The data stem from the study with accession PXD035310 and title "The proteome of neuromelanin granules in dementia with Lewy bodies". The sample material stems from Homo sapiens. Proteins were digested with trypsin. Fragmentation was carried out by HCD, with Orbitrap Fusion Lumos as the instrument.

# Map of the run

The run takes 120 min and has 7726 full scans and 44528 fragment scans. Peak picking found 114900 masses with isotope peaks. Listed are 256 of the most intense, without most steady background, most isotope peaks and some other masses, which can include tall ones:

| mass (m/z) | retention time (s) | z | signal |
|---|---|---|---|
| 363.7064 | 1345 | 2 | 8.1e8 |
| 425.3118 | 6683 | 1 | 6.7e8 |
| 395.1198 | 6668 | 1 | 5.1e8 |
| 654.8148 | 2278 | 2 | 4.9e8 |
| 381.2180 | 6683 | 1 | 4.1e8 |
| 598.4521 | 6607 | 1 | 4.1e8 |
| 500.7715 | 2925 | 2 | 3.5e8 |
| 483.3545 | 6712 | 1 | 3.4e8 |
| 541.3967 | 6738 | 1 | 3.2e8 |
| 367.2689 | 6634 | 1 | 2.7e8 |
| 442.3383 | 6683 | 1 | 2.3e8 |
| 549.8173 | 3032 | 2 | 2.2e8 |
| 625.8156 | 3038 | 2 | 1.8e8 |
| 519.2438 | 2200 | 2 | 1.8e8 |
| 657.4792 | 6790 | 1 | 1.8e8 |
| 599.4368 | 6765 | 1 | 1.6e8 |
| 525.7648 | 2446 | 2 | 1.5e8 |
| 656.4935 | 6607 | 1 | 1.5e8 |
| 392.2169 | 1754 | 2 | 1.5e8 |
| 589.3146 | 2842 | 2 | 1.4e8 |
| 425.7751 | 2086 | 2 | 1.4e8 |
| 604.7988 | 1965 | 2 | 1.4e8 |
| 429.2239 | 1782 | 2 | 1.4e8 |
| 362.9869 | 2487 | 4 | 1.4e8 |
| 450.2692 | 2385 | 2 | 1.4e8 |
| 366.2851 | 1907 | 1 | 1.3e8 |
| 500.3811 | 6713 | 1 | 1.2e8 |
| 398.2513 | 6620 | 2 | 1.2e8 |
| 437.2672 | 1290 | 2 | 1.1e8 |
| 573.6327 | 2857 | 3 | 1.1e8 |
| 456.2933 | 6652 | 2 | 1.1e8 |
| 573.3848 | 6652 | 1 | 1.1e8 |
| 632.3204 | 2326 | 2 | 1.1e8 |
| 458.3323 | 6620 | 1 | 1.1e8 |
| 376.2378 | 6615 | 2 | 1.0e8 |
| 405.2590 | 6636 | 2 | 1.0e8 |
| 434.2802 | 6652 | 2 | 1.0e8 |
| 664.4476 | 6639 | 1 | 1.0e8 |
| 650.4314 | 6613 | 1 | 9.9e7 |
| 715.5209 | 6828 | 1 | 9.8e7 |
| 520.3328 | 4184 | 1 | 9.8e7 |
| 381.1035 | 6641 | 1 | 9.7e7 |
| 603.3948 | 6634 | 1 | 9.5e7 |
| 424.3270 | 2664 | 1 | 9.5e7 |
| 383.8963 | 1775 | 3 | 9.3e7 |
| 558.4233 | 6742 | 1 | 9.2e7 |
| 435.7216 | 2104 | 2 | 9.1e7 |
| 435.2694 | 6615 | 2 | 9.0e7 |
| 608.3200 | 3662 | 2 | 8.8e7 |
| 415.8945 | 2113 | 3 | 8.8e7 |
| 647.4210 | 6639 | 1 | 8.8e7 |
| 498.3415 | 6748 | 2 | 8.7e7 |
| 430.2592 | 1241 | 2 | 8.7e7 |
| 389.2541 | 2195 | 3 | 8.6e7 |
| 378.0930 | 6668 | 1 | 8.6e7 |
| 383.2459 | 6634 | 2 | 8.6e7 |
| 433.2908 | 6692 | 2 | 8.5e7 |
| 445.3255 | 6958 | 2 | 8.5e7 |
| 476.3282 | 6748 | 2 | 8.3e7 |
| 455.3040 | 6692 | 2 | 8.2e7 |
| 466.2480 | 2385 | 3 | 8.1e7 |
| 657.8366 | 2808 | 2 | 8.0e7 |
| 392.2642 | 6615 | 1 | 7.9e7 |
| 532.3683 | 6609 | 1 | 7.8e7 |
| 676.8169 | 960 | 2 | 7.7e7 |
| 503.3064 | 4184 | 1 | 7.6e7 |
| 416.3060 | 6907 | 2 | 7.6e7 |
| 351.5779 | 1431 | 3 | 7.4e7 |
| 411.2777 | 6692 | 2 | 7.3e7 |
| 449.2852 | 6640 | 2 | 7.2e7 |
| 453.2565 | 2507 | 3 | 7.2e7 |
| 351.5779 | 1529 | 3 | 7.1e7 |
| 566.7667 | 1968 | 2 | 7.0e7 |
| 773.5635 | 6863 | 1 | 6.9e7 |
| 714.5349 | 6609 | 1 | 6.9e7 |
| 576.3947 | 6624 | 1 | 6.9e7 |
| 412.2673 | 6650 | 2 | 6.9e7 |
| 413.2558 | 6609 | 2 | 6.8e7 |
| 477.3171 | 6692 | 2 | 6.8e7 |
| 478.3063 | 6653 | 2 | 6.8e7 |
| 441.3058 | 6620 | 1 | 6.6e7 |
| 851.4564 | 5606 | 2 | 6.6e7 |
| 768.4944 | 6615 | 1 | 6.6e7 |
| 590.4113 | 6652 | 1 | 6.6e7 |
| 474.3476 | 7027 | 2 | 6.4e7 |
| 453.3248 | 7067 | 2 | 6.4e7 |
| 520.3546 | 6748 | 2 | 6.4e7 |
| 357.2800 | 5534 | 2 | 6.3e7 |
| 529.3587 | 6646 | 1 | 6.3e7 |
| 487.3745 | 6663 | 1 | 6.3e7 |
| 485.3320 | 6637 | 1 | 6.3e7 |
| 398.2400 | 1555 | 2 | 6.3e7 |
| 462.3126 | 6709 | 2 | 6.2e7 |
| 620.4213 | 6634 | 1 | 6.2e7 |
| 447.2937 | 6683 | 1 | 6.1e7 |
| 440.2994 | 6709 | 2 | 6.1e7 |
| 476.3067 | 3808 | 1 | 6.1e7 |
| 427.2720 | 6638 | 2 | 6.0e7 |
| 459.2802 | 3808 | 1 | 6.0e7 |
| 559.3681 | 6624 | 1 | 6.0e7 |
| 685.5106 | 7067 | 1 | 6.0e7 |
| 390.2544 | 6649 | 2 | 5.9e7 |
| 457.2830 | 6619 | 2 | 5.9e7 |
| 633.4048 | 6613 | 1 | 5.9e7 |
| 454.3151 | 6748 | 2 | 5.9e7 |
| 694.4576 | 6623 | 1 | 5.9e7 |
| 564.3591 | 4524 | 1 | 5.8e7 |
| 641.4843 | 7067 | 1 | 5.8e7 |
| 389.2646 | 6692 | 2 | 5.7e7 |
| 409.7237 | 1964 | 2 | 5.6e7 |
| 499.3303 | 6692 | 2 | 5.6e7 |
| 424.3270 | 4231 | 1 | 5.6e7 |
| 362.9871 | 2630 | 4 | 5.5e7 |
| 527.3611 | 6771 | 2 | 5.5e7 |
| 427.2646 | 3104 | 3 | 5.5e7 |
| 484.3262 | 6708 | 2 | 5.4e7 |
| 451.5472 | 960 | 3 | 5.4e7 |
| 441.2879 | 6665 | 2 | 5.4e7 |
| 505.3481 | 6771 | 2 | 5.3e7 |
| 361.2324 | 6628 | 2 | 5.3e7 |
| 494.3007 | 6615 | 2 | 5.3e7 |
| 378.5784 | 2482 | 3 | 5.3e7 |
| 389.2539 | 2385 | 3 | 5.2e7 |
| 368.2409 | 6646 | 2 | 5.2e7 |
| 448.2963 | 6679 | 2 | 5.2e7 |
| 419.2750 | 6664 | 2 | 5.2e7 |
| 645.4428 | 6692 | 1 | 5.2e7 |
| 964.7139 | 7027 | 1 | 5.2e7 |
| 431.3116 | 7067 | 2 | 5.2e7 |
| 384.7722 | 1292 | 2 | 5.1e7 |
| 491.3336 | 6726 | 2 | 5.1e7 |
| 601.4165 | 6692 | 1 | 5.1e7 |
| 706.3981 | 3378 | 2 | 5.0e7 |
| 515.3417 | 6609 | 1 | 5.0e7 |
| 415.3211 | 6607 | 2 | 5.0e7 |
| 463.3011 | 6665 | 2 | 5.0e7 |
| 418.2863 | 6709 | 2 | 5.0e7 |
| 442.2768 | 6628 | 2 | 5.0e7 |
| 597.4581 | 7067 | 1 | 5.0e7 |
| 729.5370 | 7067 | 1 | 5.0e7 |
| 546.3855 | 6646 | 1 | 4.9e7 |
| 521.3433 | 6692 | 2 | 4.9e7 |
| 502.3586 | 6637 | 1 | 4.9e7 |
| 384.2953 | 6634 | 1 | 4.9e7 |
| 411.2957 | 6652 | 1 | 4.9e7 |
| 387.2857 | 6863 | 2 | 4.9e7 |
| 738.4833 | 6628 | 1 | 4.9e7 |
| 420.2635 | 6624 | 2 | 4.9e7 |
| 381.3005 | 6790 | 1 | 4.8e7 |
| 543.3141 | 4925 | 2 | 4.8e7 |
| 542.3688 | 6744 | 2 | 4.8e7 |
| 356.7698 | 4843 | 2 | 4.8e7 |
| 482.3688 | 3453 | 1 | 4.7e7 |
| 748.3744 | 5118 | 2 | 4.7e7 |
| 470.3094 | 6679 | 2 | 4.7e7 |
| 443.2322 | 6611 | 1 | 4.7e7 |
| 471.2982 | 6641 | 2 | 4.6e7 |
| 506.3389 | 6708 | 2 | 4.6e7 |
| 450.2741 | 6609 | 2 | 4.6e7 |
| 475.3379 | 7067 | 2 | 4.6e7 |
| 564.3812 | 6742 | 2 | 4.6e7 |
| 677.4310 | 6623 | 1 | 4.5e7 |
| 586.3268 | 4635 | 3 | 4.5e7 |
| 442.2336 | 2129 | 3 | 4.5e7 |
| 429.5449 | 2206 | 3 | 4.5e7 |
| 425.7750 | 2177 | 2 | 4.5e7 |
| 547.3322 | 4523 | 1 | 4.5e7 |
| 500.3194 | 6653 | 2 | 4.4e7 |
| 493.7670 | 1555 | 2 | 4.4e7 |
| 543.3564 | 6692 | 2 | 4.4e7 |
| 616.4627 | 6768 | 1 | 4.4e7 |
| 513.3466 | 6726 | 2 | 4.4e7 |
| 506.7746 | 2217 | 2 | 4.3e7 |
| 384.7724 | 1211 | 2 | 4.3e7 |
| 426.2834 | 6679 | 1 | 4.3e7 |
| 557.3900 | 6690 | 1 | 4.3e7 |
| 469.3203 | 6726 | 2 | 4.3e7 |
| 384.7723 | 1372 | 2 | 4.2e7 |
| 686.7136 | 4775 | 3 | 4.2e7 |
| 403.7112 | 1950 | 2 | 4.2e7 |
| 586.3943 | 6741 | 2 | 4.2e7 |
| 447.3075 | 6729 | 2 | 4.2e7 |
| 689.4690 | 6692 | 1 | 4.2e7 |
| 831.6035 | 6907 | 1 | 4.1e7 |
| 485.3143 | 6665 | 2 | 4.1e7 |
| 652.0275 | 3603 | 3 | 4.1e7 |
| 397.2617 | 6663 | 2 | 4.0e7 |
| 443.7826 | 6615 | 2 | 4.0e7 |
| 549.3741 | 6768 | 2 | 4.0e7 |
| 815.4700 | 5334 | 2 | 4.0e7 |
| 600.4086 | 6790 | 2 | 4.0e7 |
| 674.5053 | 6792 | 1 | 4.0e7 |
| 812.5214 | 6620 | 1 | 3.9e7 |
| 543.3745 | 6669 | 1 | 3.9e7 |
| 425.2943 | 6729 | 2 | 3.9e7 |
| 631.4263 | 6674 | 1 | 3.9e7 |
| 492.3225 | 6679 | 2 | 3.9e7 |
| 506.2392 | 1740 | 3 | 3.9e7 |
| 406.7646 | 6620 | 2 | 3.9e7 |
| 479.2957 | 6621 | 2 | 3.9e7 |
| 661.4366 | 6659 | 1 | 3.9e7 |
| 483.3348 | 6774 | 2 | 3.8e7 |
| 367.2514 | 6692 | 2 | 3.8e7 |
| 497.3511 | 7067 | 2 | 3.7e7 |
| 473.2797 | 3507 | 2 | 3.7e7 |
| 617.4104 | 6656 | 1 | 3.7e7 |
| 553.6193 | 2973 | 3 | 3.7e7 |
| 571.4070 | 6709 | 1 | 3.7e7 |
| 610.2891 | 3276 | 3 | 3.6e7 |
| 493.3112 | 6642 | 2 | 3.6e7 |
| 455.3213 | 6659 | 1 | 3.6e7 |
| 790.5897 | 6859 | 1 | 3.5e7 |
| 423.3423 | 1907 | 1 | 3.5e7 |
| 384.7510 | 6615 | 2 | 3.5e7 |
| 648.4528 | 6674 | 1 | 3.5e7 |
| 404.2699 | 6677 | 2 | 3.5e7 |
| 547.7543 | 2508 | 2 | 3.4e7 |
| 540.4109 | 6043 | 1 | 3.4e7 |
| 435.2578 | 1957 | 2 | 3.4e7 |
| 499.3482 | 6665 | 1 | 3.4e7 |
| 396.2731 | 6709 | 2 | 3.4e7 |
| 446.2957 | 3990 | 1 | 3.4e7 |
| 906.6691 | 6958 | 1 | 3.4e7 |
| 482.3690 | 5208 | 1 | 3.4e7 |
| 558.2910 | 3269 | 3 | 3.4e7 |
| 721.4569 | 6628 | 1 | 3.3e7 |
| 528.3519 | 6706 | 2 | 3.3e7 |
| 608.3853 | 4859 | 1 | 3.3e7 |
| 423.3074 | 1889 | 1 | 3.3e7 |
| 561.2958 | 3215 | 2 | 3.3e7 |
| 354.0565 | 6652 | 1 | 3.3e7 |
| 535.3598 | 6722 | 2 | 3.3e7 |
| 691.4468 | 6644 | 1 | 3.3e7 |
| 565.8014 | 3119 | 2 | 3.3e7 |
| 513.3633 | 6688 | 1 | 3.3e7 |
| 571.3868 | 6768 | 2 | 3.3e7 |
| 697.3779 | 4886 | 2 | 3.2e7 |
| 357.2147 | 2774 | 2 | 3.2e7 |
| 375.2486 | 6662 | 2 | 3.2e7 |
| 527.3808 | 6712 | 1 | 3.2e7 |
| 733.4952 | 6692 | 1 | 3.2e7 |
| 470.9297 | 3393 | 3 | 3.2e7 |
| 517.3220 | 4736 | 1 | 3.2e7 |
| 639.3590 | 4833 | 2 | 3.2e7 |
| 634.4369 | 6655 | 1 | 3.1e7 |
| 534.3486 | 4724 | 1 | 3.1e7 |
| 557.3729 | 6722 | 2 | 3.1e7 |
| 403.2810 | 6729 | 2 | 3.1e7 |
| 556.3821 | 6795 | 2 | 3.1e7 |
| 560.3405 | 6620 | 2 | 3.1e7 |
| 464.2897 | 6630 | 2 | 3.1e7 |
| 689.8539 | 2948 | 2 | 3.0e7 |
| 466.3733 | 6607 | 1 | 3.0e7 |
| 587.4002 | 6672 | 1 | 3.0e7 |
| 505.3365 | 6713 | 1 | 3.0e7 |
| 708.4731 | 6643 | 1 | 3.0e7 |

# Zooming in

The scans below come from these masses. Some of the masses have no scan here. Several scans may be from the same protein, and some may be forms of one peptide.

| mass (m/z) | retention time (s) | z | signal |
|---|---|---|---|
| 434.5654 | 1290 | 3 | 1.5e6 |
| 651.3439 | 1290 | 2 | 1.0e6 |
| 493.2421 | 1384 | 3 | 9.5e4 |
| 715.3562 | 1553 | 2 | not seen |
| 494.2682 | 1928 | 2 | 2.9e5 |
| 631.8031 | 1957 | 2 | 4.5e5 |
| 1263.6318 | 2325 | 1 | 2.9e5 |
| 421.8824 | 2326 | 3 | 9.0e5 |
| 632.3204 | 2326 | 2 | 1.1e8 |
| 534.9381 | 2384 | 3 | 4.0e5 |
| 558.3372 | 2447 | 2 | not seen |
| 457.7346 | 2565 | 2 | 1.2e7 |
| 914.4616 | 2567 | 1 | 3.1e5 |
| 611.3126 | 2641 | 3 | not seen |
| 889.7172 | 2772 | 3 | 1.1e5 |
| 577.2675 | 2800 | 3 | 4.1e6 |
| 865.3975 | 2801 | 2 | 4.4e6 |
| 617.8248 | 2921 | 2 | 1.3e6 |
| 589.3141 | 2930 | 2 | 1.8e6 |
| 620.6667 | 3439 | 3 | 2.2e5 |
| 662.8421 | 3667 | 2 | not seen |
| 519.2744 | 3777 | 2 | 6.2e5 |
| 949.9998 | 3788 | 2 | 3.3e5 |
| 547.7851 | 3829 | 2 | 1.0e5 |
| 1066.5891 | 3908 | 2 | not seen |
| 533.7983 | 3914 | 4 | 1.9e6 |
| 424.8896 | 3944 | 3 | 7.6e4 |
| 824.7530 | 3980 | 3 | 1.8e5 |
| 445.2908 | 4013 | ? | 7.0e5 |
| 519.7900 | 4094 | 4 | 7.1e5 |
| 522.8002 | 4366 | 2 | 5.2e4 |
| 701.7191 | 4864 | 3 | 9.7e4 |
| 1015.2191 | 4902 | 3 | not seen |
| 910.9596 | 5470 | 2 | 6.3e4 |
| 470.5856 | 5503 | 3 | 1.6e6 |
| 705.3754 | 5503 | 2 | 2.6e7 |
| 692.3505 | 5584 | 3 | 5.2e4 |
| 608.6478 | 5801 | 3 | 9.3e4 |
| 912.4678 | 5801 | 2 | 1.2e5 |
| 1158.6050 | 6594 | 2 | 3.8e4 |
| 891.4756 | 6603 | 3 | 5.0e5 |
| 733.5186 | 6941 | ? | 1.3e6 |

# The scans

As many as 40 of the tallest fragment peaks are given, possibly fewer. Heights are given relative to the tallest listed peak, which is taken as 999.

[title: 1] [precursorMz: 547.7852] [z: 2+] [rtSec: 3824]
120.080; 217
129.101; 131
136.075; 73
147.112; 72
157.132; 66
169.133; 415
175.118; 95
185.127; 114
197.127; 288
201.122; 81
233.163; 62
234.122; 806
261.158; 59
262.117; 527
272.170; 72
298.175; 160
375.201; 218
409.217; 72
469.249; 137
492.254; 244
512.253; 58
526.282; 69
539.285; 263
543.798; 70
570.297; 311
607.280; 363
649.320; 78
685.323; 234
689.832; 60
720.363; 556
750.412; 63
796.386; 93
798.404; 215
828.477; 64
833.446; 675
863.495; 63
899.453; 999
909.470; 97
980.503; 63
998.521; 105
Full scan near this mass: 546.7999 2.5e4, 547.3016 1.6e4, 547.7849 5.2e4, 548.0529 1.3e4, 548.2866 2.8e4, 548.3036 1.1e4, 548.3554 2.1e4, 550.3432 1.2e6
Top candidate: (cam)-GFLIDGYPR, moderate, 70%
Fragment assignments: y1 175.118 | y2 272.170 | y4 492.254 | y5 607.280 | y6 720.363 | y7 833.446 | b2 262.117 | b3 375.201 | a2 234.122 | FL-CO internal 233.163 | FL internal 261.158 | imm F 120.080 | imm Y 136.075

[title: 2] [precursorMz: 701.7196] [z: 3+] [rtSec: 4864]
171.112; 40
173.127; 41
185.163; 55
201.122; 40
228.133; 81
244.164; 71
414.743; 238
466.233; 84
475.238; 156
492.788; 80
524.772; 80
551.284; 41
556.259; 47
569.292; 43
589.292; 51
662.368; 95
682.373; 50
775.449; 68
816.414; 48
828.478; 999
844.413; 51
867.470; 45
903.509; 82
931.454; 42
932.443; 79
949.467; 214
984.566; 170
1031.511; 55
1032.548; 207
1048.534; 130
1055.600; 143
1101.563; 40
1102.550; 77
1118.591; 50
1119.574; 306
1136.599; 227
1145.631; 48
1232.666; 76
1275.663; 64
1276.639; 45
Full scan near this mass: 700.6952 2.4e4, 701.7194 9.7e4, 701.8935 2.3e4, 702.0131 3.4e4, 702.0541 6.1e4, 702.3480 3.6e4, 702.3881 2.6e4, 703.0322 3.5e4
Top candidate: QQVHVELDVAK(fo)PDLTAALK, weak, 40%
Fragment assignments: y8 828.478 | y8++ 414.743 | y9 984.566 | y9++ 492.788 | y10 1055.600 | b8 949.467 | b8++ 475.238 | b9 1048.534 | b9++ 524.772 | b10 1119.574 | b11 1275.663 | b8-H2O 931.454 | b8-NH3 932.443 | b8-H2O++ 466.233 | b9-NH3 1031.511 | b10-H2O 1101.563 | b10-NH3 1102.550 | b10-H2O++ 551.284 | VA internal 171.112 | QV internal 228.133 | PDLTAA internal 569.292

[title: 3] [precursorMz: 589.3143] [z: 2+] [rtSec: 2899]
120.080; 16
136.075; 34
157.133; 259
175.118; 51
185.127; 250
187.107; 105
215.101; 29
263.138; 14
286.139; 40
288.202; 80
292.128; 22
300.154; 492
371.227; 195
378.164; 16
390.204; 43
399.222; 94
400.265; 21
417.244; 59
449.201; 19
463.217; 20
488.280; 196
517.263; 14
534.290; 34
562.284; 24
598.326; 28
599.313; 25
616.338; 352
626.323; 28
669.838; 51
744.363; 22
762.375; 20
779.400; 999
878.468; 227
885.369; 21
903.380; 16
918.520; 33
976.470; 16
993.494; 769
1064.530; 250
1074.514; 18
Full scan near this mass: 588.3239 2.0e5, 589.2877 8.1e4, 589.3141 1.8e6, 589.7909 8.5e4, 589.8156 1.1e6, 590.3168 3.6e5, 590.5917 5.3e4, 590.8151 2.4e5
Top candidate: LADVYQAELR, very strong, 99%
Fragment assignments: y1 175.118 | y2 288.202 | y3 417.244 | y4 488.280 | y5 616.338 | y6 779.400 | y6++ 390.204 | y7 878.468 | y8 993.494 | y9 1064.530 | b2 185.127 | b3 300.154 | b4 399.222 | b5 562.284 | y5-H2O 598.326 | y5-NH3 599.313 | y6-NH3 762.375 | y8-NH3 976.470 | a2 157.133 | a4 371.227 | a5 534.290 | DV-CO internal 187.107 | DV internal 215.101 | VY internal 263.138 | ADV internal 286.139 | YQ internal 292.128 | DVY internal 378.164 | ADVY internal 449.201 | imm Y 136.075

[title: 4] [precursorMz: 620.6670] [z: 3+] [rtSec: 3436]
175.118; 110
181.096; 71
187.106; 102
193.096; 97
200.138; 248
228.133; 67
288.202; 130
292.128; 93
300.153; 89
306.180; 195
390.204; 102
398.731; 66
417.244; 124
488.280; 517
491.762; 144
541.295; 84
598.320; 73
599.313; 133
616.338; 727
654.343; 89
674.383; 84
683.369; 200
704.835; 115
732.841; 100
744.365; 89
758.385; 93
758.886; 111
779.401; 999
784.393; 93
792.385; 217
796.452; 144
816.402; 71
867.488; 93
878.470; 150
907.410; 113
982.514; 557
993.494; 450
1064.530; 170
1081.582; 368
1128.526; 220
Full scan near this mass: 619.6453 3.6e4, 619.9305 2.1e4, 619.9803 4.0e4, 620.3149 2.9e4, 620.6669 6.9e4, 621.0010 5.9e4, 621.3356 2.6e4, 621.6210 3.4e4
Relative to scan 3, this peptide measures about 682.37 Da heavier. Recurring here: scan 3's y3, y4, y5, y6, y6++, y7, y8 and y9. Moved by the same mass: that scan's b2 to 867.488 (b8 here), b3 to 982.514 (b9 here), b4 to 1081.582 (b10 here).
Top candidate: AKEPTK(fo)LADVYQAELR, strong, 85%; AK(fo)EPTKLADVYQAELR, very weak, 5%
Same sequence; the site is what is uncertain.
Fragment assignments under the best match: y1 175.118 | y2 288.202 | y3 417.244 | y4 488.280 | y5 616.338 | y6 779.401 | y6++ 390.204 | y7 878.470 | y8 993.494 | y9 1064.530 | b2 200.138 | b6 683.369 | b7 796.452 | b7++ 398.731 | b8 867.488 | b9 982.514 | b9++ 491.762 | b10 1081.582 | b10++ 541.295 | y5-NH3 599.313 | YQ internal 292.128 | LAD internal 300.153 | PTK(fo)LAD internal 654.343

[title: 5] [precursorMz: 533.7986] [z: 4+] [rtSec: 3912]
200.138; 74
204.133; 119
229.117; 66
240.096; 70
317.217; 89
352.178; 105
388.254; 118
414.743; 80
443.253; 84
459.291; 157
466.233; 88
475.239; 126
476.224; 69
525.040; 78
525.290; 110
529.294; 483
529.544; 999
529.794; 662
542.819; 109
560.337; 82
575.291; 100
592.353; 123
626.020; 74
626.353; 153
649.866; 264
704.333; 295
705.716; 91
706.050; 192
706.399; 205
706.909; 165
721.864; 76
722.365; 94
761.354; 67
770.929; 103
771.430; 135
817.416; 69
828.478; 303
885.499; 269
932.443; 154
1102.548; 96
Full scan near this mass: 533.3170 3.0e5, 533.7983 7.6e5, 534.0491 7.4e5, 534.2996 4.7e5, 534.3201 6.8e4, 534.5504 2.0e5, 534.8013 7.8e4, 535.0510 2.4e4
Top candidate: no peptide assigned

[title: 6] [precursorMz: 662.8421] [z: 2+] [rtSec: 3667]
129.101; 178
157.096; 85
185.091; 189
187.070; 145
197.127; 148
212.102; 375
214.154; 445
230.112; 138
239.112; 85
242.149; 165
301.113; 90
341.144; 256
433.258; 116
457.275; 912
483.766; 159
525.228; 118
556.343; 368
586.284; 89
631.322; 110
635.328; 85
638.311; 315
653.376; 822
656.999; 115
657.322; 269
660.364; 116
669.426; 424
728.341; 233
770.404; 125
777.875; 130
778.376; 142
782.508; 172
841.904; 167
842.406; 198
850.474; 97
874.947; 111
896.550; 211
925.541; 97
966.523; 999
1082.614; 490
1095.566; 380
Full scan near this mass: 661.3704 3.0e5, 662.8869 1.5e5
Top candidate: (cam)-ATEPVIAFYEK, weak, 55%
Fragment assignments: y4 586.284 | y5 657.322 | y6 770.404 | y8 966.523 | y8++ 483.766 | y9 1095.566 | b2 230.112 | y1-H2O 129.101 | b2-H2O 212.102 | b3-H2O 341.144

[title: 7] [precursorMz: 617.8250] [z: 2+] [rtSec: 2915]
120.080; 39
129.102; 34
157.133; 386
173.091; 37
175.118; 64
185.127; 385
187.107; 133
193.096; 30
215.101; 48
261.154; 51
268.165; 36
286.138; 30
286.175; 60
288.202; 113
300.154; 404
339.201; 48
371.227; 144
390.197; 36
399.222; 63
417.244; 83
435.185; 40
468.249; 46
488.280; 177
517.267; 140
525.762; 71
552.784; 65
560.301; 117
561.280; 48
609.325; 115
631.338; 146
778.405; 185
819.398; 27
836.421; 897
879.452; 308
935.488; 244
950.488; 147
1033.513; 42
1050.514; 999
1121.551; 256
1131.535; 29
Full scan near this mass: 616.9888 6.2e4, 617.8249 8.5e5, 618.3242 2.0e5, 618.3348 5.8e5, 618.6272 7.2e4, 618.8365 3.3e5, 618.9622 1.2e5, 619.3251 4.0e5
Top candidate: unidentified

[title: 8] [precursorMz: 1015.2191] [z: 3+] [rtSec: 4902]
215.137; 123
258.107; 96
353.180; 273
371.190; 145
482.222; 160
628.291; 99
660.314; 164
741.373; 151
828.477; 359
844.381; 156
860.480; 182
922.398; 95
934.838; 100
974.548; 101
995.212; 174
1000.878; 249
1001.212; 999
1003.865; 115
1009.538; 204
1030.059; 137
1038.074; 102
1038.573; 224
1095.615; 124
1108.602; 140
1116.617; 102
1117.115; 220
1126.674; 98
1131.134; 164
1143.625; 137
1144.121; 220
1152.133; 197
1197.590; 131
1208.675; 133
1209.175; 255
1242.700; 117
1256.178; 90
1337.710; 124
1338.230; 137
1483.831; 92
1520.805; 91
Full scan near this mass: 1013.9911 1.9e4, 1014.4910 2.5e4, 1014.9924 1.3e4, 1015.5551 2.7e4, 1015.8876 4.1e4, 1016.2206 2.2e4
Top candidate: ELQEQLAR(cit)QQVHVELDVAKPDLTAALK, strong, 85%
Fragment assignments: y8 828.477 | y11 1126.674 | y14 1483.831 | y16++ 860.480 | y19++ 1038.074 | y20++ 1116.617 | y21++ 1152.133 | y22++ 1208.675 | b3 371.190 | b5 628.291 | b6 741.373 | y21-NH3++ 1143.625 | b3-H2O 353.180 | b4-H2O 482.222 | a2 215.137 | precursor-NH3+++ 1009.538 | y19++ M+1 1038.573 | y20++ M+1 1117.115 | y21-NH3++ M+1 1144.121 | y22++ M+1 1209.175

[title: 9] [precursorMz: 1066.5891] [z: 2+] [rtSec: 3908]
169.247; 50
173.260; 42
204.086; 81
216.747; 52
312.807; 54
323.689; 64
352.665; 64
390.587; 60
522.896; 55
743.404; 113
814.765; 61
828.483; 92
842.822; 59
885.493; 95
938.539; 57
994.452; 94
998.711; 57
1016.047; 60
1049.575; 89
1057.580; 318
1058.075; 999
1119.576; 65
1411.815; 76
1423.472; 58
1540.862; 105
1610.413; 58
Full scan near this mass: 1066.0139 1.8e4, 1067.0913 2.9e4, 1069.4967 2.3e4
Top candidate: QQVHVELDVAK(cam)PDLTAALK, very weak, 25%; QQVHVELDVAKPD(cam)LTAALK, very weak, 5%
Same sequence; the site is what is uncertain.
Fragment assignments under the best match: y8 828.483 | y13 1411.815 | y14 1540.862 | y17++ 938.539 | b10 1119.576 | precursor-H2O++ 1057.580 | precursor-NH3++ 1058.075

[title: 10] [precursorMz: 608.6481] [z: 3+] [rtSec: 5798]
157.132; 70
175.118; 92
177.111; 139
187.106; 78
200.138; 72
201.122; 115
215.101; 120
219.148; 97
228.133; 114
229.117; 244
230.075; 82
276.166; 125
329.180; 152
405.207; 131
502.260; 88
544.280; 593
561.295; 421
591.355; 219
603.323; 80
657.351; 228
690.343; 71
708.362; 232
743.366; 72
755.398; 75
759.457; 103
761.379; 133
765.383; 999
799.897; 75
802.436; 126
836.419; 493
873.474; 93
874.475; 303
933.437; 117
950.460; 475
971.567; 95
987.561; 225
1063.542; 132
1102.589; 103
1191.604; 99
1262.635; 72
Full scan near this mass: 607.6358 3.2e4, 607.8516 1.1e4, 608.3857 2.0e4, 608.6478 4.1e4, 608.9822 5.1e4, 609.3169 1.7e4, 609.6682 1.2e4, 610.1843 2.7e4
Top candidate: VDFSLAGALNAGFK(fo)ETR, strong, 90%
Fragment assignments: y1 175.118 | y2 276.166 | y3 405.207 | y4 561.295 | y5 708.362 | y6 765.383 | y7 836.419 | y8 950.460 | y9 1063.542 | y11 1191.604 | y12 1262.635 | b2 215.101 | b7 690.343 | b8 761.379 | y8-NH3 933.437 | b8-H2O 743.366 | a2 187.106 | LN-CO internal 200.138 | SL internal 201.122 | LN internal 228.133 | SLAG internal 329.180

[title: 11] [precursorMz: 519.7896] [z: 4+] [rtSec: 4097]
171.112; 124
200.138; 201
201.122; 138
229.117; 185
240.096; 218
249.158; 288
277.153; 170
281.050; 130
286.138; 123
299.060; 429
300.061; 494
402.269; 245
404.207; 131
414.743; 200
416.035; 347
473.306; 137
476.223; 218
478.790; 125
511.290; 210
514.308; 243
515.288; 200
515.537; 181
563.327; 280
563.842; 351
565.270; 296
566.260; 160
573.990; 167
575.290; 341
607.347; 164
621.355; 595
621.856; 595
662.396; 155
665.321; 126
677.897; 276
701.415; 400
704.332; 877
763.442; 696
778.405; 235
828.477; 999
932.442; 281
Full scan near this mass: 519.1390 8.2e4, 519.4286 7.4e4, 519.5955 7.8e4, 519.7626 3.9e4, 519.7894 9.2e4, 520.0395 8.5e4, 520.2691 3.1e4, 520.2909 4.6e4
Top candidate: Q(deam)QVHVELDVAKPDLTAALK, moderate, 75%; QQ(deam)VHVELDVAKPDLTAALK, very weak, 10%
Same sequence; the site is what is uncertain.
Fragment assignments under the best match: y4 402.269 | y8 828.477 | y8++ 414.743 | y9++ 478.790 | y10++ 514.308 | y11++ 563.842 | y12++ 621.355 | y13++ 677.897 | y16+++ 573.990 | b2-H2O 240.096 | b4-H2O 476.223 | b5-H2O 575.290 | b6-H2O 704.332 | b8-H2O 932.442 | b14-H2O++ 778.405 | precursor-H2O++++ 515.288 | VA internal 171.112 | AK internal 200.138 | VE-CO internal 201.122 | VE internal 229.117 | DVA internal 286.138 | precursor-H2O++++ M+1 515.537 | y12++ M+1 621.856

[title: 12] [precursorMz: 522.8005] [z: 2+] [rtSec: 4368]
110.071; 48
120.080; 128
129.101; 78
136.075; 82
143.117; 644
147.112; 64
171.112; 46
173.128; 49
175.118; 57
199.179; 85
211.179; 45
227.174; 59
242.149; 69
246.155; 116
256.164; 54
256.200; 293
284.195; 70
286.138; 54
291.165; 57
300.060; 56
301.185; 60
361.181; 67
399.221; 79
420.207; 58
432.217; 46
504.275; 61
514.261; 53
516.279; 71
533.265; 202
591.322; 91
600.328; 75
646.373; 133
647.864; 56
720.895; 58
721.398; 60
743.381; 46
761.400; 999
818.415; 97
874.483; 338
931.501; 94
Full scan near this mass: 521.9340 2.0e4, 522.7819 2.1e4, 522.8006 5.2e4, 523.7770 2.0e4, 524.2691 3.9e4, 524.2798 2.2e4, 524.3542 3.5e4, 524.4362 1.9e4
Top candidate: (cam)-ILDLIESGK, moderate, 75%
Fragment assignments: y1 147.112 | y3 291.165 | y4 420.207 | y6 646.373 | y7 761.400 | y8 874.483 | b1 171.112 | b2 284.195 | b3 399.221 | y1-H2O 129.101 | a1 143.117 | a2 256.200 | LI-CO internal 199.179 | LI internal 227.174

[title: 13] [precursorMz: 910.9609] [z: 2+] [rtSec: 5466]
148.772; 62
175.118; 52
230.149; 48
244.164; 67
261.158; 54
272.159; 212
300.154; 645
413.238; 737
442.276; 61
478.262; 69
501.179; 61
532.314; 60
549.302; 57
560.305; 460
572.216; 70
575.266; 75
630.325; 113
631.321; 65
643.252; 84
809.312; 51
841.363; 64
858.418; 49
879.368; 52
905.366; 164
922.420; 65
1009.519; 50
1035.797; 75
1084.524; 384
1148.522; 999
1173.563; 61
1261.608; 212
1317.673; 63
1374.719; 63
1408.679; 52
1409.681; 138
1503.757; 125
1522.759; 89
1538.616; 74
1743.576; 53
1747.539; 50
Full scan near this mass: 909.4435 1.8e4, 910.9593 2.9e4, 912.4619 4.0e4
Top candidate: (cam)-LELFLPEEYPM(ox)AAPK, moderate, 65%
Fragment assignments: y2 244.164 | y6 630.325 | y10 1148.522 | y11 1261.608 | y12 1408.679 | b2 300.154 | b3 413.238 | b4 560.305 | y10-CH4SO 1084.524 | y13-H2O 1503.757 | a2 272.159 | a4 532.314 | LF internal 261.158

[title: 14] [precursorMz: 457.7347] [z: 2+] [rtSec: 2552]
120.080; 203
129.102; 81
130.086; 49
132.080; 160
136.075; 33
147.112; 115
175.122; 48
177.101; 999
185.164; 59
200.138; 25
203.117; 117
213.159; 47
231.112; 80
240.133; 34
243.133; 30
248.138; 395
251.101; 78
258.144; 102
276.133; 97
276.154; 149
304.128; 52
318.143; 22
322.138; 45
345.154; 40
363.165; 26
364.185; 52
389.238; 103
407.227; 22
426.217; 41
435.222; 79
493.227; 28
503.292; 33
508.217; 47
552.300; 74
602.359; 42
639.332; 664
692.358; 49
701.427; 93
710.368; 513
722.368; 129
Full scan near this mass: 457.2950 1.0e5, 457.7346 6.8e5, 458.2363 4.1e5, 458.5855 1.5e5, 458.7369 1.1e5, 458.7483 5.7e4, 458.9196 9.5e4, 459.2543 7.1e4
Top candidate: (cam)-FASYIEK, strong, 85%
Fragment assignments: y1 147.112 | y2 276.154 | y3 389.238 | y4 552.300 | y5 639.332 | y6 710.368 | b2 276.133 | b3 363.165 | y1-H2O 129.102 | y1-NH3 130.086 | y2-H2O 258.144 | y6-H2O 692.358 | b3-H2O 345.154 | b4-H2O 508.217 | a1 177.101 | a2 248.138 | IE internal 243.133 | SY internal 251.101 | ASY-H2O internal 304.128 | ASY internal 322.138 | SYI internal 364.185 | ASYI internal 435.222 | SYIE internal 493.227 | imm F 120.080 | imm Y 136.075

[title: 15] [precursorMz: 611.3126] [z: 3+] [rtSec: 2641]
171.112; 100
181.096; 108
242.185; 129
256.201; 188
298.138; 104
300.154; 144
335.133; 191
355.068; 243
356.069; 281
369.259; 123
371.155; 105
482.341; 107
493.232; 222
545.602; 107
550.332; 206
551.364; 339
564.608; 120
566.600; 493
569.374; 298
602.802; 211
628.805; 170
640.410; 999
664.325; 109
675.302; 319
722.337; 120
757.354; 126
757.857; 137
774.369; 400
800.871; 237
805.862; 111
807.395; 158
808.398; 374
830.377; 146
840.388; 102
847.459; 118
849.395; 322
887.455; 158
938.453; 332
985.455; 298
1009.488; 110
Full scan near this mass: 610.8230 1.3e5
Top candidate: unidentified

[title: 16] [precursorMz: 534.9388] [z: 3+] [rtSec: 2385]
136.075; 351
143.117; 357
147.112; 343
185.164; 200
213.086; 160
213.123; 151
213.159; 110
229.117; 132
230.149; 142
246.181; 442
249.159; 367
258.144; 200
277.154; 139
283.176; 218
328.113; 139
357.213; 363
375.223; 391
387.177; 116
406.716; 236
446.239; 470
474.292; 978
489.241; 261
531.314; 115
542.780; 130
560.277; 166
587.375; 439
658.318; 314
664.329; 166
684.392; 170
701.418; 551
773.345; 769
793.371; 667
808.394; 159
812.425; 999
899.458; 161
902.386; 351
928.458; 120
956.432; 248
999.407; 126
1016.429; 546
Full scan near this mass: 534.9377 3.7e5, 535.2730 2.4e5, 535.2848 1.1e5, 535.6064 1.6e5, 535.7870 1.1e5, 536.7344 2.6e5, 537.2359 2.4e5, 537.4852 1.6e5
Top candidate: (cam)-KPYPDDENLVEVK, weak, 45%; K(cam)PYPDDENLVEVK, very weak, 20%
Same sequence; the site is what is uncertain.
Fragment assignments under the best match: y1 147.112 | y2 246.181 | y3 375.223 | y4 474.292 | y5 587.375 | y6 701.418 | b2 283.176 | b3 446.239 | b5 658.318 | b6 773.345 | b6++ 387.177 | b7 902.386 | b8 1016.429 | y3-H2O 357.213 | y6-NH3 684.392 | y8-NH3 928.458 | b8-NH3 999.407 | LV-CO internal 185.164 | PD internal 213.086 | LV internal 213.159 | VE internal 229.117 | PDD internal 328.113 | imm Y 136.075

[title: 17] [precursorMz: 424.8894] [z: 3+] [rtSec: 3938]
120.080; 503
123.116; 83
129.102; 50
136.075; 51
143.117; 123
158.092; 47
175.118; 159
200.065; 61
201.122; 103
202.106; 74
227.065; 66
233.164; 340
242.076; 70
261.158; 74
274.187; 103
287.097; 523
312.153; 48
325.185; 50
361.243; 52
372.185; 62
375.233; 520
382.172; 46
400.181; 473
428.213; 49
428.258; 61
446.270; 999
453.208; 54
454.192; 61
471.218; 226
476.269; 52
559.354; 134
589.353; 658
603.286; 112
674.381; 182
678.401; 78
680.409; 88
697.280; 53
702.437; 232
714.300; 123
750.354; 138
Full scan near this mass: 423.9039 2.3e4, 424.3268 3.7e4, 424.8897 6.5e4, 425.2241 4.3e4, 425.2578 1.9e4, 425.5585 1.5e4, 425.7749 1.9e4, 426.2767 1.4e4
Top candidate: (cam)-DNLAQDLATVR, weak, 55%; D(cam)NLAQDLATVR, very weak, 15%
Same sequence; the site is what is uncertain.
Fragment assignments under the best match: y1 175.118 | y2 274.187 | y3 375.233 | y4 446.270 | y5 559.354 | y6 674.381 | b2 287.097 | b3 400.181 | b4 471.218 | b6 714.300 | y1-NH3 158.092 | y4-H2O 428.258 | b3-H2O 382.172 | b4-H2O 453.208 | b4-NH3 454.192 | b6-NH3 697.280 | a3 372.185 | TV internal 201.122 | LAQD internal 428.213

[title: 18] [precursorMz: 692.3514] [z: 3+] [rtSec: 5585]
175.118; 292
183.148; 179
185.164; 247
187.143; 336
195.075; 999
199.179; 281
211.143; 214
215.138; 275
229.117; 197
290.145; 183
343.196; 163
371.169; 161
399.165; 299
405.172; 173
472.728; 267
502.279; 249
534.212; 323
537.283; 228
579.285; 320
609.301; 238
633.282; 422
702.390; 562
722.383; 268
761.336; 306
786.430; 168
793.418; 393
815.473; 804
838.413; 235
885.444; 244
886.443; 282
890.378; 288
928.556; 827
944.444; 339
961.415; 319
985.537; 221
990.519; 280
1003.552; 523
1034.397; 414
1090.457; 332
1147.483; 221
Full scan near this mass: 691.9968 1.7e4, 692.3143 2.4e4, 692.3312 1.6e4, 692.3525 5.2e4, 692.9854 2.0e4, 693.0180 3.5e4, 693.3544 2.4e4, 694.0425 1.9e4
Top candidate: TIQQC(cam)C(cam)ENILLNAAWLK, strong, 90%
Fragment assignments: y6 702.390 | y7 815.473 | y8 928.556 | b2 215.138 | b3 343.196 | b8 1034.397 | b9 1147.483 | a2 187.143

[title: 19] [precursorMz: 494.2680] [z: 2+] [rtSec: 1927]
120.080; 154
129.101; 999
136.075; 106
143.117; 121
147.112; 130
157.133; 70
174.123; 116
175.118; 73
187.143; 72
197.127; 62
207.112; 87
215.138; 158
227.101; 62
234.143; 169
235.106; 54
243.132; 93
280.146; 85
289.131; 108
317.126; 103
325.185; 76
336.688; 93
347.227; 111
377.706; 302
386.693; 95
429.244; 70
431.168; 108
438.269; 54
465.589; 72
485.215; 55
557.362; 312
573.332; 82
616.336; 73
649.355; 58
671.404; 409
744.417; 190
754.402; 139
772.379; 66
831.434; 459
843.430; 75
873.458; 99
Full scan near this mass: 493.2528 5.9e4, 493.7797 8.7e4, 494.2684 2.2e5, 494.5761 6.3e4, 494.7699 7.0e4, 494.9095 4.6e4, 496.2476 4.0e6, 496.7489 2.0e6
Top candidate: (cam)-VC(cam)NPIISK, strong, 85%
Fragment assignments: y1 147.112 | y2 234.143 | y3 347.227 | y5 557.362 | y6 671.404 | y7 831.434 | b2 317.126 | b3 431.168 | a1 129.101 | a2 289.131 | NPI internal 325.185 | NPII internal 438.269 | C(cam)NPI internal 485.215

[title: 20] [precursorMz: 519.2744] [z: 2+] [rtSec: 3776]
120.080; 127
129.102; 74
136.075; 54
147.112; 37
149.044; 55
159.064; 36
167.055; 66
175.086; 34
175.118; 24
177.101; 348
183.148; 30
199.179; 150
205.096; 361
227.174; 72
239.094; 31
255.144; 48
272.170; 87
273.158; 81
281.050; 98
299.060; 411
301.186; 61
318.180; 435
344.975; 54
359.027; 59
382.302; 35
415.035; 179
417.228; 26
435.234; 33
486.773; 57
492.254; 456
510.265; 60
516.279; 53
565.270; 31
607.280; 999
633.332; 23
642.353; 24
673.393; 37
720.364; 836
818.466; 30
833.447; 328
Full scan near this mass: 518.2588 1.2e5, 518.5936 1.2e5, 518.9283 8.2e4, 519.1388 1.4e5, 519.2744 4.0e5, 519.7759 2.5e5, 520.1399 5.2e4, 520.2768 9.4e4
Top candidate: GFLIDGYPR, very strong, 99%
Fragment assignments: y1 175.118 | y2 272.170 | y3 435.234 | y4 492.254 | y5 607.280 | y6 720.364 | y7 833.447 | y7++ 417.228 | b2 205.096 | b3 318.180 | y2-NH3 255.144 | a2 177.101 | precursor-H2O++ 510.265 | LI-CO internal 199.179 | LI internal 227.174 | imm F 120.080 | imm Y 136.075

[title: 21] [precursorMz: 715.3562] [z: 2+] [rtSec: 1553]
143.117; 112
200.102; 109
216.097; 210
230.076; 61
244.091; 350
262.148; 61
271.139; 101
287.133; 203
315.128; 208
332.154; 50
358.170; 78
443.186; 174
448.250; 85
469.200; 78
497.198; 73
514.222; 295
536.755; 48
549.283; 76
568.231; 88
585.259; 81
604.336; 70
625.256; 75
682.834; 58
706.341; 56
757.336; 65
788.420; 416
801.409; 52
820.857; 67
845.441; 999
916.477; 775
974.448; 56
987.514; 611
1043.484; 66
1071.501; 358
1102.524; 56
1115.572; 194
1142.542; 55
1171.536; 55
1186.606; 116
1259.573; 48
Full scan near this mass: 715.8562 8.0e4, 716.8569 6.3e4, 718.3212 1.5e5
Top candidate: (cam)-GEAQAAGPSGVSVSR, weak, 45%; GE(cam)AQAAGPSGVSVSR, very weak, 20%
Same sequence; the site is what is uncertain.
Fragment assignments under the best match: y2 262.148 | y4 448.250 | y6 604.336 | y8 788.420 | y9 845.441 | y10 916.477 | y11 987.514 | y12 1115.572 | y13 1186.606 | b2 244.091 | b3 315.128 | b4 443.186 | b5 514.222 | b6 585.259 | y12-H2O++ 549.283 | b5-NH3 497.198 | b6-NH3 568.231 | b7-NH3 625.256 | a2 216.097 | a3 287.133 | precursor-H2O++ 706.341 | AQ internal 200.102 | AQA internal 271.139

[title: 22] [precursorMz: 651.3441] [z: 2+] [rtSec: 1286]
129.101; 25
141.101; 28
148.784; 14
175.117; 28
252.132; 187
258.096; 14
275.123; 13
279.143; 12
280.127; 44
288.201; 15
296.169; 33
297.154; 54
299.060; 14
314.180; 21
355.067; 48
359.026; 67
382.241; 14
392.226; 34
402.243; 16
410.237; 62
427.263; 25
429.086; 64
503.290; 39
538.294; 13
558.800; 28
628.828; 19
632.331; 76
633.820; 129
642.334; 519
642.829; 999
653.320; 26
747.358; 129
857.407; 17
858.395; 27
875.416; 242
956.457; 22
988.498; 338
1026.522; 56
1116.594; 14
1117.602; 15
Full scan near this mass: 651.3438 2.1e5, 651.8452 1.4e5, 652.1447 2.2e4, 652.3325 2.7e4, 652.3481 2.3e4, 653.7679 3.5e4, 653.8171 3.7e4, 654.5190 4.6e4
Top candidate: (cam)-QKLQDETNLR, moderate, 80%
Fragment assignments: y1 175.117 | y2 288.201 | y3 402.243 | y4 503.290 | y5 632.331 | y6 747.358 | y7 875.416 | y8 988.498 | y9 1116.594 | y9++ 558.800 | b2 314.180 | b3 427.263 | y7-H2O 857.407 | y7-NH3 858.395 | b2-H2O 296.169 | b2-NH3 297.154 | b3-NH3 410.237 | b4-NH3 538.294 | b5-NH3 653.320 | precursor-H2O++ 642.334 | precursor-NH3++ 642.829 | y9 M+1 1117.602

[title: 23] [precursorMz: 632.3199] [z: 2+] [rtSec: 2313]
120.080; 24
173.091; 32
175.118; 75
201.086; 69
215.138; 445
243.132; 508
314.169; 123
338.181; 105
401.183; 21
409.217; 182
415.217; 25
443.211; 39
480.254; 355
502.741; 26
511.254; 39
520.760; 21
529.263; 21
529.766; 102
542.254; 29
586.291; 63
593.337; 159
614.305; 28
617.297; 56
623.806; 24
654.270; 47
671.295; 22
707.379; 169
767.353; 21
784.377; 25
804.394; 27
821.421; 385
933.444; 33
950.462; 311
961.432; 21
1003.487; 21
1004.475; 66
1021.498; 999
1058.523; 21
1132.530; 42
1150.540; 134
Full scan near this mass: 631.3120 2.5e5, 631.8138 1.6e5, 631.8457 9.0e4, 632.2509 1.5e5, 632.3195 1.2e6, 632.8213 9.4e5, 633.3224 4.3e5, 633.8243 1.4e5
Top candidate: LEAENNLAAYR, very strong, 99%
Fragment assignments: y1 175.118 | y2 338.181 | y3 409.217 | y4 480.254 | y5 593.337 | y6 707.379 | y7 821.421 | y8 950.462 | y9 1021.498 | y9++ 511.254 | y10 1150.540 | b2 243.132 | b3 314.169 | b4 443.211 | b6 671.295 | b7 784.377 | y7-NH3 804.394 | y8-NH3 933.444 | y9-H2O 1003.487 | y9-NH3 1004.475 | y9-NH3++ 502.741 | y10-H2O 1132.530 | b6-NH3 654.270 | b7-NH3 767.353 | a2 215.138 | a4 415.217 | precursor-NH3++ 623.806 | EA-CO internal 173.091 | EA internal 201.086

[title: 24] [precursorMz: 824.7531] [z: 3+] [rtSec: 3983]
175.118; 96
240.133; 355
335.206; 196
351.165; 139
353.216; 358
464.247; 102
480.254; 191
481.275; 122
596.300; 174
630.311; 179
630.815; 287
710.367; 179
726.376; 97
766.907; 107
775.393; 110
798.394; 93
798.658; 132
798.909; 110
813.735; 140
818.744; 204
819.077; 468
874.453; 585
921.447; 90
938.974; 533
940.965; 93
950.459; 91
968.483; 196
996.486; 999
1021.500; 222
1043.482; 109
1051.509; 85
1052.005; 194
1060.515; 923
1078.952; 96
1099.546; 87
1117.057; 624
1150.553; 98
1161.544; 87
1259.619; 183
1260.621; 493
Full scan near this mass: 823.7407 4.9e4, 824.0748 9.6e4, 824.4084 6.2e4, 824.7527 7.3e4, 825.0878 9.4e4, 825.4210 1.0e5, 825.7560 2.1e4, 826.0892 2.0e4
Against scan 23, this peptide measures about 1208.61 Da heavier. Shared peaks include scan 23's y1, y4, y8 and y9.
Top candidate: (pyro)-QKLQDETNLRLEAENNLAAYR, very strong, 99%
Fragment assignments: y1 175.118 | y4 480.254 | y8 950.459 | y9 1021.500 | y12++ 710.367 | y13++ 766.907 | y15++ 874.453 | y16++ 938.974 | y17++ 996.486 | y18++ 1060.515 | y19++ 1117.057 | b2 240.133 | b3 353.216 | b4 481.275 | b5 596.300 | b12++ 726.376 | y18-H2O++ 1051.509 | y18-NH3++ 1052.005 | b3-H2O 335.206 | b4-NH3 464.247 | precursor-H2O+++ 818.744 | precursor-NH3+++ 819.077

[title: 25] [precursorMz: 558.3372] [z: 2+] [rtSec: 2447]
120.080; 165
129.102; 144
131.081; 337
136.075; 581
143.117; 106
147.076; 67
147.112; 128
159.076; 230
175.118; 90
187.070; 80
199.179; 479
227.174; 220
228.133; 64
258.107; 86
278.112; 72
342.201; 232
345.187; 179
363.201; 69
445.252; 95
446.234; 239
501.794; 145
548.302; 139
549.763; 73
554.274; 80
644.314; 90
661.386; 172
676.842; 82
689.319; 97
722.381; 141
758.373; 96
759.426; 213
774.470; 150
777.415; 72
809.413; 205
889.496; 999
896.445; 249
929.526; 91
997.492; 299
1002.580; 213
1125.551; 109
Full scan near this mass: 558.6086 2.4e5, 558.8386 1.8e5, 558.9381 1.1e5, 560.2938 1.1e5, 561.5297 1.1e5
Top candidate: ILDLIESGKK, very strong, 99%
Fragment assignments: y1 147.112 | y5 548.302 | y6 661.386 | y7 774.470 | y8 889.496 | y8++ 445.252 | y9 1002.580 | y9++ 501.794 | b2 227.174 | b3 342.201 | y1-H2O 129.102 | a2 199.179

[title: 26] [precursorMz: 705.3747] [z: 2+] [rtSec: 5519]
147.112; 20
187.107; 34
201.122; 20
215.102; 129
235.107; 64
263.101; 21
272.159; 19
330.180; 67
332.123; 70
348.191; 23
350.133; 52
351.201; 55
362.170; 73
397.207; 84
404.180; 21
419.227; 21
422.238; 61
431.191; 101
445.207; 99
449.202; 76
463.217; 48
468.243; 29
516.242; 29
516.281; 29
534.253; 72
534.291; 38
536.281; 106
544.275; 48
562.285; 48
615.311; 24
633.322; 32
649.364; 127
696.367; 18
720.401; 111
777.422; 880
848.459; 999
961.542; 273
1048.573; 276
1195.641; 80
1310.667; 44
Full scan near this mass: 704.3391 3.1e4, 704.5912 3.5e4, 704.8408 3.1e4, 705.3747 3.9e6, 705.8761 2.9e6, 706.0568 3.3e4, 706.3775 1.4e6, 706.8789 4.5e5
Relative to scan 10, this peptide measures about 414.19 Da lighter. Recurring here: that scan's b2. Shifted by that mass: scan 10's y4 to 147.112 (y1 here), y6 to 351.201 (y3 here), y7 to 422.238 (y4 here), y8 to 536.281 (y5 here), y9 to 649.364 (y6 here).
Top candidate: VDFSLAGALNAGFK, very strong, 99%
Fragment assignments: y1 147.112 | y3 351.201 | y4 422.238 | y5 536.281 | y6 649.364 | y7 720.401 | y8 777.422 | y9 848.459 | y10 961.542 | y11 1048.573 | y12 1195.641 | y13 1310.667 | b2 215.102 | b3 362.170 | b4 449.202 | b5 562.285 | b6 633.322 | y11-NH3++ 516.281 | b4-H2O 431.191 | b5-H2O 544.275 | b6-H2O 615.311 | a2 187.107 | a5 534.291 | precursor-H2O++ 696.367 | SL internal 201.122 | FS internal 235.107 | DF internal 263.101 | SLA internal 272.159 | FSL-H2O internal 330.180 | DFS-H2O internal 332.123 | FSL internal 348.191 | DFS internal 350.133 | FSLA internal 419.227 | DFSL internal 463.217

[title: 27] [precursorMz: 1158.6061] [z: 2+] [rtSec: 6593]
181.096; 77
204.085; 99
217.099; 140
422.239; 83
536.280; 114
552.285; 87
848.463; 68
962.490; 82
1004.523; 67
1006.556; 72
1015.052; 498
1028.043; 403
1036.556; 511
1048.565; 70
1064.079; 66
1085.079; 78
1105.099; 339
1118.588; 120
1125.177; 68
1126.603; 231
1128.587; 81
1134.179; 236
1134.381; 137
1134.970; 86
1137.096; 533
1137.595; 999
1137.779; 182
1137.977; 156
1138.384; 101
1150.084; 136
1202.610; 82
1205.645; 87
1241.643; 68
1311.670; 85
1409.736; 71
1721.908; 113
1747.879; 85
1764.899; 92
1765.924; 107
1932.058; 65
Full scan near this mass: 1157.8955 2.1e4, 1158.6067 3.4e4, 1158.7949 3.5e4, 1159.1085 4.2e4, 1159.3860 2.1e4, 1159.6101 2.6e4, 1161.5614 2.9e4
Top candidate: M(ox)PPPLPTR(cit)VDFSLAGALNAGFK, very weak, 25%
Fragment assignments: y4 422.239 | y5 536.280 | y9 848.463 | y11 1048.565 | y14 1409.736 | y17 1764.899 | y20++ 1036.556 | y21++ 1085.079 | b5 552.285 | b9 1006.556 | y17-NH3 1747.879 | y20-NH3++ 1028.043 | b2-CH4SO 181.096 | a2 217.099 | precursor-CH4SO++ 1126.603 | precursor-NH3++ 1150.084

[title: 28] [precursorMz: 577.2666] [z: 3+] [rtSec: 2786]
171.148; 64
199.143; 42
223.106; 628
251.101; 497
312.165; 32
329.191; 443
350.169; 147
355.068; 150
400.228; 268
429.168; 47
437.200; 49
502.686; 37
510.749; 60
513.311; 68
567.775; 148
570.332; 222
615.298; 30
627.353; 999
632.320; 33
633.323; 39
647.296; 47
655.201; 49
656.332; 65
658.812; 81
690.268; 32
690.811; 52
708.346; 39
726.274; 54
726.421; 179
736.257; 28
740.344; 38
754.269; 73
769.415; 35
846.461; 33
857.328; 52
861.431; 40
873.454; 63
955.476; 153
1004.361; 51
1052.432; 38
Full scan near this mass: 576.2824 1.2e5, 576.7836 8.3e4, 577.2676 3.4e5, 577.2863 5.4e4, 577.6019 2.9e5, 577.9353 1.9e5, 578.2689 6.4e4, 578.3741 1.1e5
Top candidate: SYVSSGEM(ox)M(ox)VGGLAPGR, very strong, 99%
Fragment assignments: y3 329.191 | y4 400.228 | y5 513.311 | y6 570.332 | y7 627.353 | y8 726.421 | y9 873.454 | y10++ 510.749 | y13++ 647.296 | y14++ 690.811 | y15++ 740.344 | b2 251.101 | b3 350.169 | b4 437.200 | b8 857.328 | b9 1004.361 | y3-NH3 312.165 | y13-CH4SO++ 615.298 | y14-CH4SO++ 658.812 | y15-CH4SO++ 708.346 | a2 223.106

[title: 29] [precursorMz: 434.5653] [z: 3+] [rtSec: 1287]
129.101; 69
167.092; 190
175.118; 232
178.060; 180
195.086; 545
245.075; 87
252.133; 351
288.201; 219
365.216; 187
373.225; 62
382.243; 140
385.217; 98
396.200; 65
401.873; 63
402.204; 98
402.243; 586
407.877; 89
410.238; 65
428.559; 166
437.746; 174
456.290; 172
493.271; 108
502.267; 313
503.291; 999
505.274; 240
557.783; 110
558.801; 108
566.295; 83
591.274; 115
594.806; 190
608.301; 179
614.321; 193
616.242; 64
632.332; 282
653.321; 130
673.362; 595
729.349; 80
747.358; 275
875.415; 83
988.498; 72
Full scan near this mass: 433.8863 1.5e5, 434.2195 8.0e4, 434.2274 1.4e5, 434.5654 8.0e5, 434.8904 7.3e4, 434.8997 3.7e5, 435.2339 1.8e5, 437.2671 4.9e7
Top candidate: (cam)-QKLQDETNLR, moderate, 75%
Fragment assignments: y1 175.118 | y2 288.201 | y3 402.243 | y4 503.291 | y5 632.332 | y6 747.358 | y7 875.415 | y8 988.498 | y9++ 558.801 | y3-NH3 385.217 | y5-H2O 614.321 | y6-H2O 729.349 | b3-NH3 410.238 | b5-NH3 653.321 | precursor-H2O+++ 428.559 | DE internal 245.075

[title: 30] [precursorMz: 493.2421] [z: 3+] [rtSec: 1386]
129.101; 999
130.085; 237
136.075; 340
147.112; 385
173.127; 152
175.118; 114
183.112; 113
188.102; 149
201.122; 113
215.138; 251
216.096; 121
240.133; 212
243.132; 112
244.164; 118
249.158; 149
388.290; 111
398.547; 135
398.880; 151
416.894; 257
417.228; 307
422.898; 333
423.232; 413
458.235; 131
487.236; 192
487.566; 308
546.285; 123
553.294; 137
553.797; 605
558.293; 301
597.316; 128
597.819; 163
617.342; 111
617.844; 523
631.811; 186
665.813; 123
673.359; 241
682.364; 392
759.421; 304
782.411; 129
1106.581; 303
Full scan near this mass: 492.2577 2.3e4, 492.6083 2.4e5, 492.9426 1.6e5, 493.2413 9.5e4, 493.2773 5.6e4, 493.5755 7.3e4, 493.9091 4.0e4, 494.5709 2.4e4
Top candidate: NTM(ox)GAQEAHIYVK, strong, 90%
Fragment assignments: y1 147.112 | y10++ 558.293 | y11++ 631.811 | b2 216.096 | y1-H2O 129.101 | y1-NH3 130.085 | a2 188.102 | precursor-H2O+++ 487.236 | precursor-NH3+++ 487.566 | imm Y 136.075

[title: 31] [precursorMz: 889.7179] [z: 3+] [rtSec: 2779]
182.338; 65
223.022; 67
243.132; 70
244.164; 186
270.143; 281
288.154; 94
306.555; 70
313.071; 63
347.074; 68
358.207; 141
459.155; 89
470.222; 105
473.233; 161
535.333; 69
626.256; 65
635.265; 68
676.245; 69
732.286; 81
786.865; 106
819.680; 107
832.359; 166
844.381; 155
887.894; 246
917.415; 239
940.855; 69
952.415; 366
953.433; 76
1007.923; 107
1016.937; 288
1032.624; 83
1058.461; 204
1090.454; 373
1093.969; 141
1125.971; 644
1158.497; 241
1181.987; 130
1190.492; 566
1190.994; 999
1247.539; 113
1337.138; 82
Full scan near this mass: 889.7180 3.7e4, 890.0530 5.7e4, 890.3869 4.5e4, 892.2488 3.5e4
Top candidate: SSIEAM(ox)EESDRPC(cam)EISEIDDNPK, very strong, 99%
Fragment assignments: y2 244.164 | y3 358.207 | y4 473.233 | y8 917.415 | y13++ 786.865 | y14++ 844.381 | y15++ 887.894 | y16++ 952.415 | y17++ 1016.937 | y18++ 1090.454 | y19++ 1125.971 | y20++ 1190.492 | b3 288.154 | b6 635.265 | b11++ 626.256 | y17-H2O++ 1007.923 | y18-CH4SO++ 1058.461 | y19-CH4SO++ 1093.969 | y20-CH4SO++ 1158.497 | y20-NH3++ 1181.987 | b3-H2O 270.143 | b5-H2O 470.222 | IE internal 243.132 | y20++ M+1 1190.994

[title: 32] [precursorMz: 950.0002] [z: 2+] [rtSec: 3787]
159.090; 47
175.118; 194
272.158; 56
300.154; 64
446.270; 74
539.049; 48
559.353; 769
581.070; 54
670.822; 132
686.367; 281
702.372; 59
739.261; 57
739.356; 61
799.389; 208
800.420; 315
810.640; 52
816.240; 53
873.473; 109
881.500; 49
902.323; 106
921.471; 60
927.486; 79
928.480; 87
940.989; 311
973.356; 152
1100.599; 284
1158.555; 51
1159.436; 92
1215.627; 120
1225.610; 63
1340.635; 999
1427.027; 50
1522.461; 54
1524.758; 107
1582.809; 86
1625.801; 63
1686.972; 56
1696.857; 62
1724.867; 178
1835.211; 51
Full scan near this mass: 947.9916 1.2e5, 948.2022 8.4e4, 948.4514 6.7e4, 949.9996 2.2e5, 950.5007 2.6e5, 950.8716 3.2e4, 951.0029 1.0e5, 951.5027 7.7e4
Top candidate: LE(cam)VERDNLAQDLATVR, very weak, 35%; (cam)-LEVERDNLAQDLATVR, very weak, 30%
Same sequence; the site is what is uncertain.
Fragment assignments under the best match: y1 175.118 | y4 446.270 | y5 559.353 | y8 873.473 | y10 1100.599 | y11 1215.627 | y12++ 686.367 | y14++ 800.420 | b2 300.154 | b6 799.389 | b10 1225.610 | b11 1340.635 | b11++ 670.822 | b13 1524.758 | b14 1625.801 | b15 1724.867 | y14-NH3 1582.809 | a2 272.158 | precursor-H2O++ 940.989

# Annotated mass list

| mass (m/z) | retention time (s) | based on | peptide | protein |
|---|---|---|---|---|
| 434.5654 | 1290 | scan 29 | (cam)-QKLQDETNLR (uncertain) | GFAP, if the peptide is right |
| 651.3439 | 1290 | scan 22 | (cam)-QKLQDETNLR (uncertain) | GFAP, if the peptide is right |
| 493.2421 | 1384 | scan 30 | NTM(ox)GAQEAHIYVK | OPALIN |
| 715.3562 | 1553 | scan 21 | (cam)-GEAQAAGPSGVSVSR (only a guess) | KBTBD11, if the peptide is right |
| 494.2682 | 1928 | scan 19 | (cam)-VC(cam)NPIISK | HSPA2 |
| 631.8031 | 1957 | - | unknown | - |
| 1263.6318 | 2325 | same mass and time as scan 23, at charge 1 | LEAENNLAAYR | GFAP |
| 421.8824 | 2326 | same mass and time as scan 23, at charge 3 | LEAENNLAAYR | GFAP |
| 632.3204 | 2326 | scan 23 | LEAENNLAAYR | GFAP |
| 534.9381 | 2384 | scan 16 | (cam)-KPYPDDENLVEVK (only a guess) | NPEPPS (or a close relative), if the peptide is right |
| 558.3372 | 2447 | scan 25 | ILDLIESGKK | ALDH1A1 |
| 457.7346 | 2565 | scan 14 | (cam)-FASYIEK | GFAP |
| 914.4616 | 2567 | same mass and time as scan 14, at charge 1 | (cam)-FASYIEK | GFAP |
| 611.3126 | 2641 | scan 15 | unknown | - |
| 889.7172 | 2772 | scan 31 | SSIEAM(ox)EESDRPC(cam)EISEIDDNPK | OPALIN |
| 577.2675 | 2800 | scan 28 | SYVSSGEM(ox)M(ox)VGGLAPGR | GFAP |
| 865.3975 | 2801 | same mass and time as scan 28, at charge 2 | SYVSSGEM(ox)M(ox)VGGLAPGR | GFAP |
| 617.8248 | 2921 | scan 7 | unknown | - |
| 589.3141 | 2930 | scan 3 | LADVYQAELR | GFAP |
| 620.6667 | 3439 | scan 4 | AKEPTK(fo)LADVYQAELR (site uncertain) | GFAP |
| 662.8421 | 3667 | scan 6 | (cam)-ATEPVIAFYEK (uncertain) | AK1, if the peptide is right |
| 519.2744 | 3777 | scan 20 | GFLIDGYPR | AK1 (or a close relative) |
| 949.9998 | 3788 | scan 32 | LE(cam)VERDNLAQDLATVR (only a guess) | GFAP, if the peptide is right |
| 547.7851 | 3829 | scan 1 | (cam)-GFLIDGYPR (uncertain) | AK1 (or a close relative), if the peptide is right |
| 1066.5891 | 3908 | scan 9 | QQVHVELDVAK(cam)PDLTAALK (only a guess) | GFAP, if the peptide is right |
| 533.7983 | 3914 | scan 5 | unknown | - |
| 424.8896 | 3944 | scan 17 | (cam)-DNLAQDLATVR (uncertain) | GFAP, if the peptide is right |
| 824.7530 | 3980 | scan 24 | (pyro)-QKLQDETNLRLEAENNLAAYR | GFAP |
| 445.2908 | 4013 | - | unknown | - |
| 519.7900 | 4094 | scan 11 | Q(deam)QVHVELDVAKPDLTAALK (site uncertain) | GFAP |
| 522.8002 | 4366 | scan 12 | (cam)-ILDLIESGK (uncertain) | ALDH1A1, if the peptide is right |
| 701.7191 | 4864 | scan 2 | QQVHVELDVAK(fo)PDLTAALK (only a guess) | GFAP, if the peptide is right |
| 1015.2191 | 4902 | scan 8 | ELQEQLAR(cit)QQVHVELDVAKPDLTAALK | GFAP |
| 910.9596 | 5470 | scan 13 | (cam)-LELFLPEEYPM(ox)AAPK (uncertain) | UBE2N, if the peptide is right |
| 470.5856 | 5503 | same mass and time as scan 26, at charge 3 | VDFSLAGALNAGFK | GFAP |
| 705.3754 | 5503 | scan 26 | VDFSLAGALNAGFK | GFAP |
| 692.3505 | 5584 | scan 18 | TIQQC(cam)C(cam)ENILLNAAWLK | NPEPPS |
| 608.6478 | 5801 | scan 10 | VDFSLAGALNAGFK(fo)ETR | GFAP |
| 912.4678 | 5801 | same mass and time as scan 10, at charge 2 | VDFSLAGALNAGFK(fo)ETR | GFAP |
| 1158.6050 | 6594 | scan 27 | M(ox)PPPLPTR(cit)VDFSLAGALNAGFK (only a guess) | GFAP, if the peptide is right |
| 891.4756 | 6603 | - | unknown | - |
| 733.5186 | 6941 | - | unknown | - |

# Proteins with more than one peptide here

- Scans 3, 4, 8, 10, 11, 14, 23, 24, 26 and 28: 10 peptides of Glial fibrillary acidic protein (GFAP, P14136). These scans cover residues 13-29, 50-66, 80-86, 106-121, 153-173 and 210-236 of its 432 residues. Scans 2, 9, 17, 22, 27, 29 and 32 may belong here too.
- Scans 30 and 31: 2 peptides of Opalin (OPALIN, Q96PE5). These scans cover residues 58-80 and 94-106 of its 141 residues.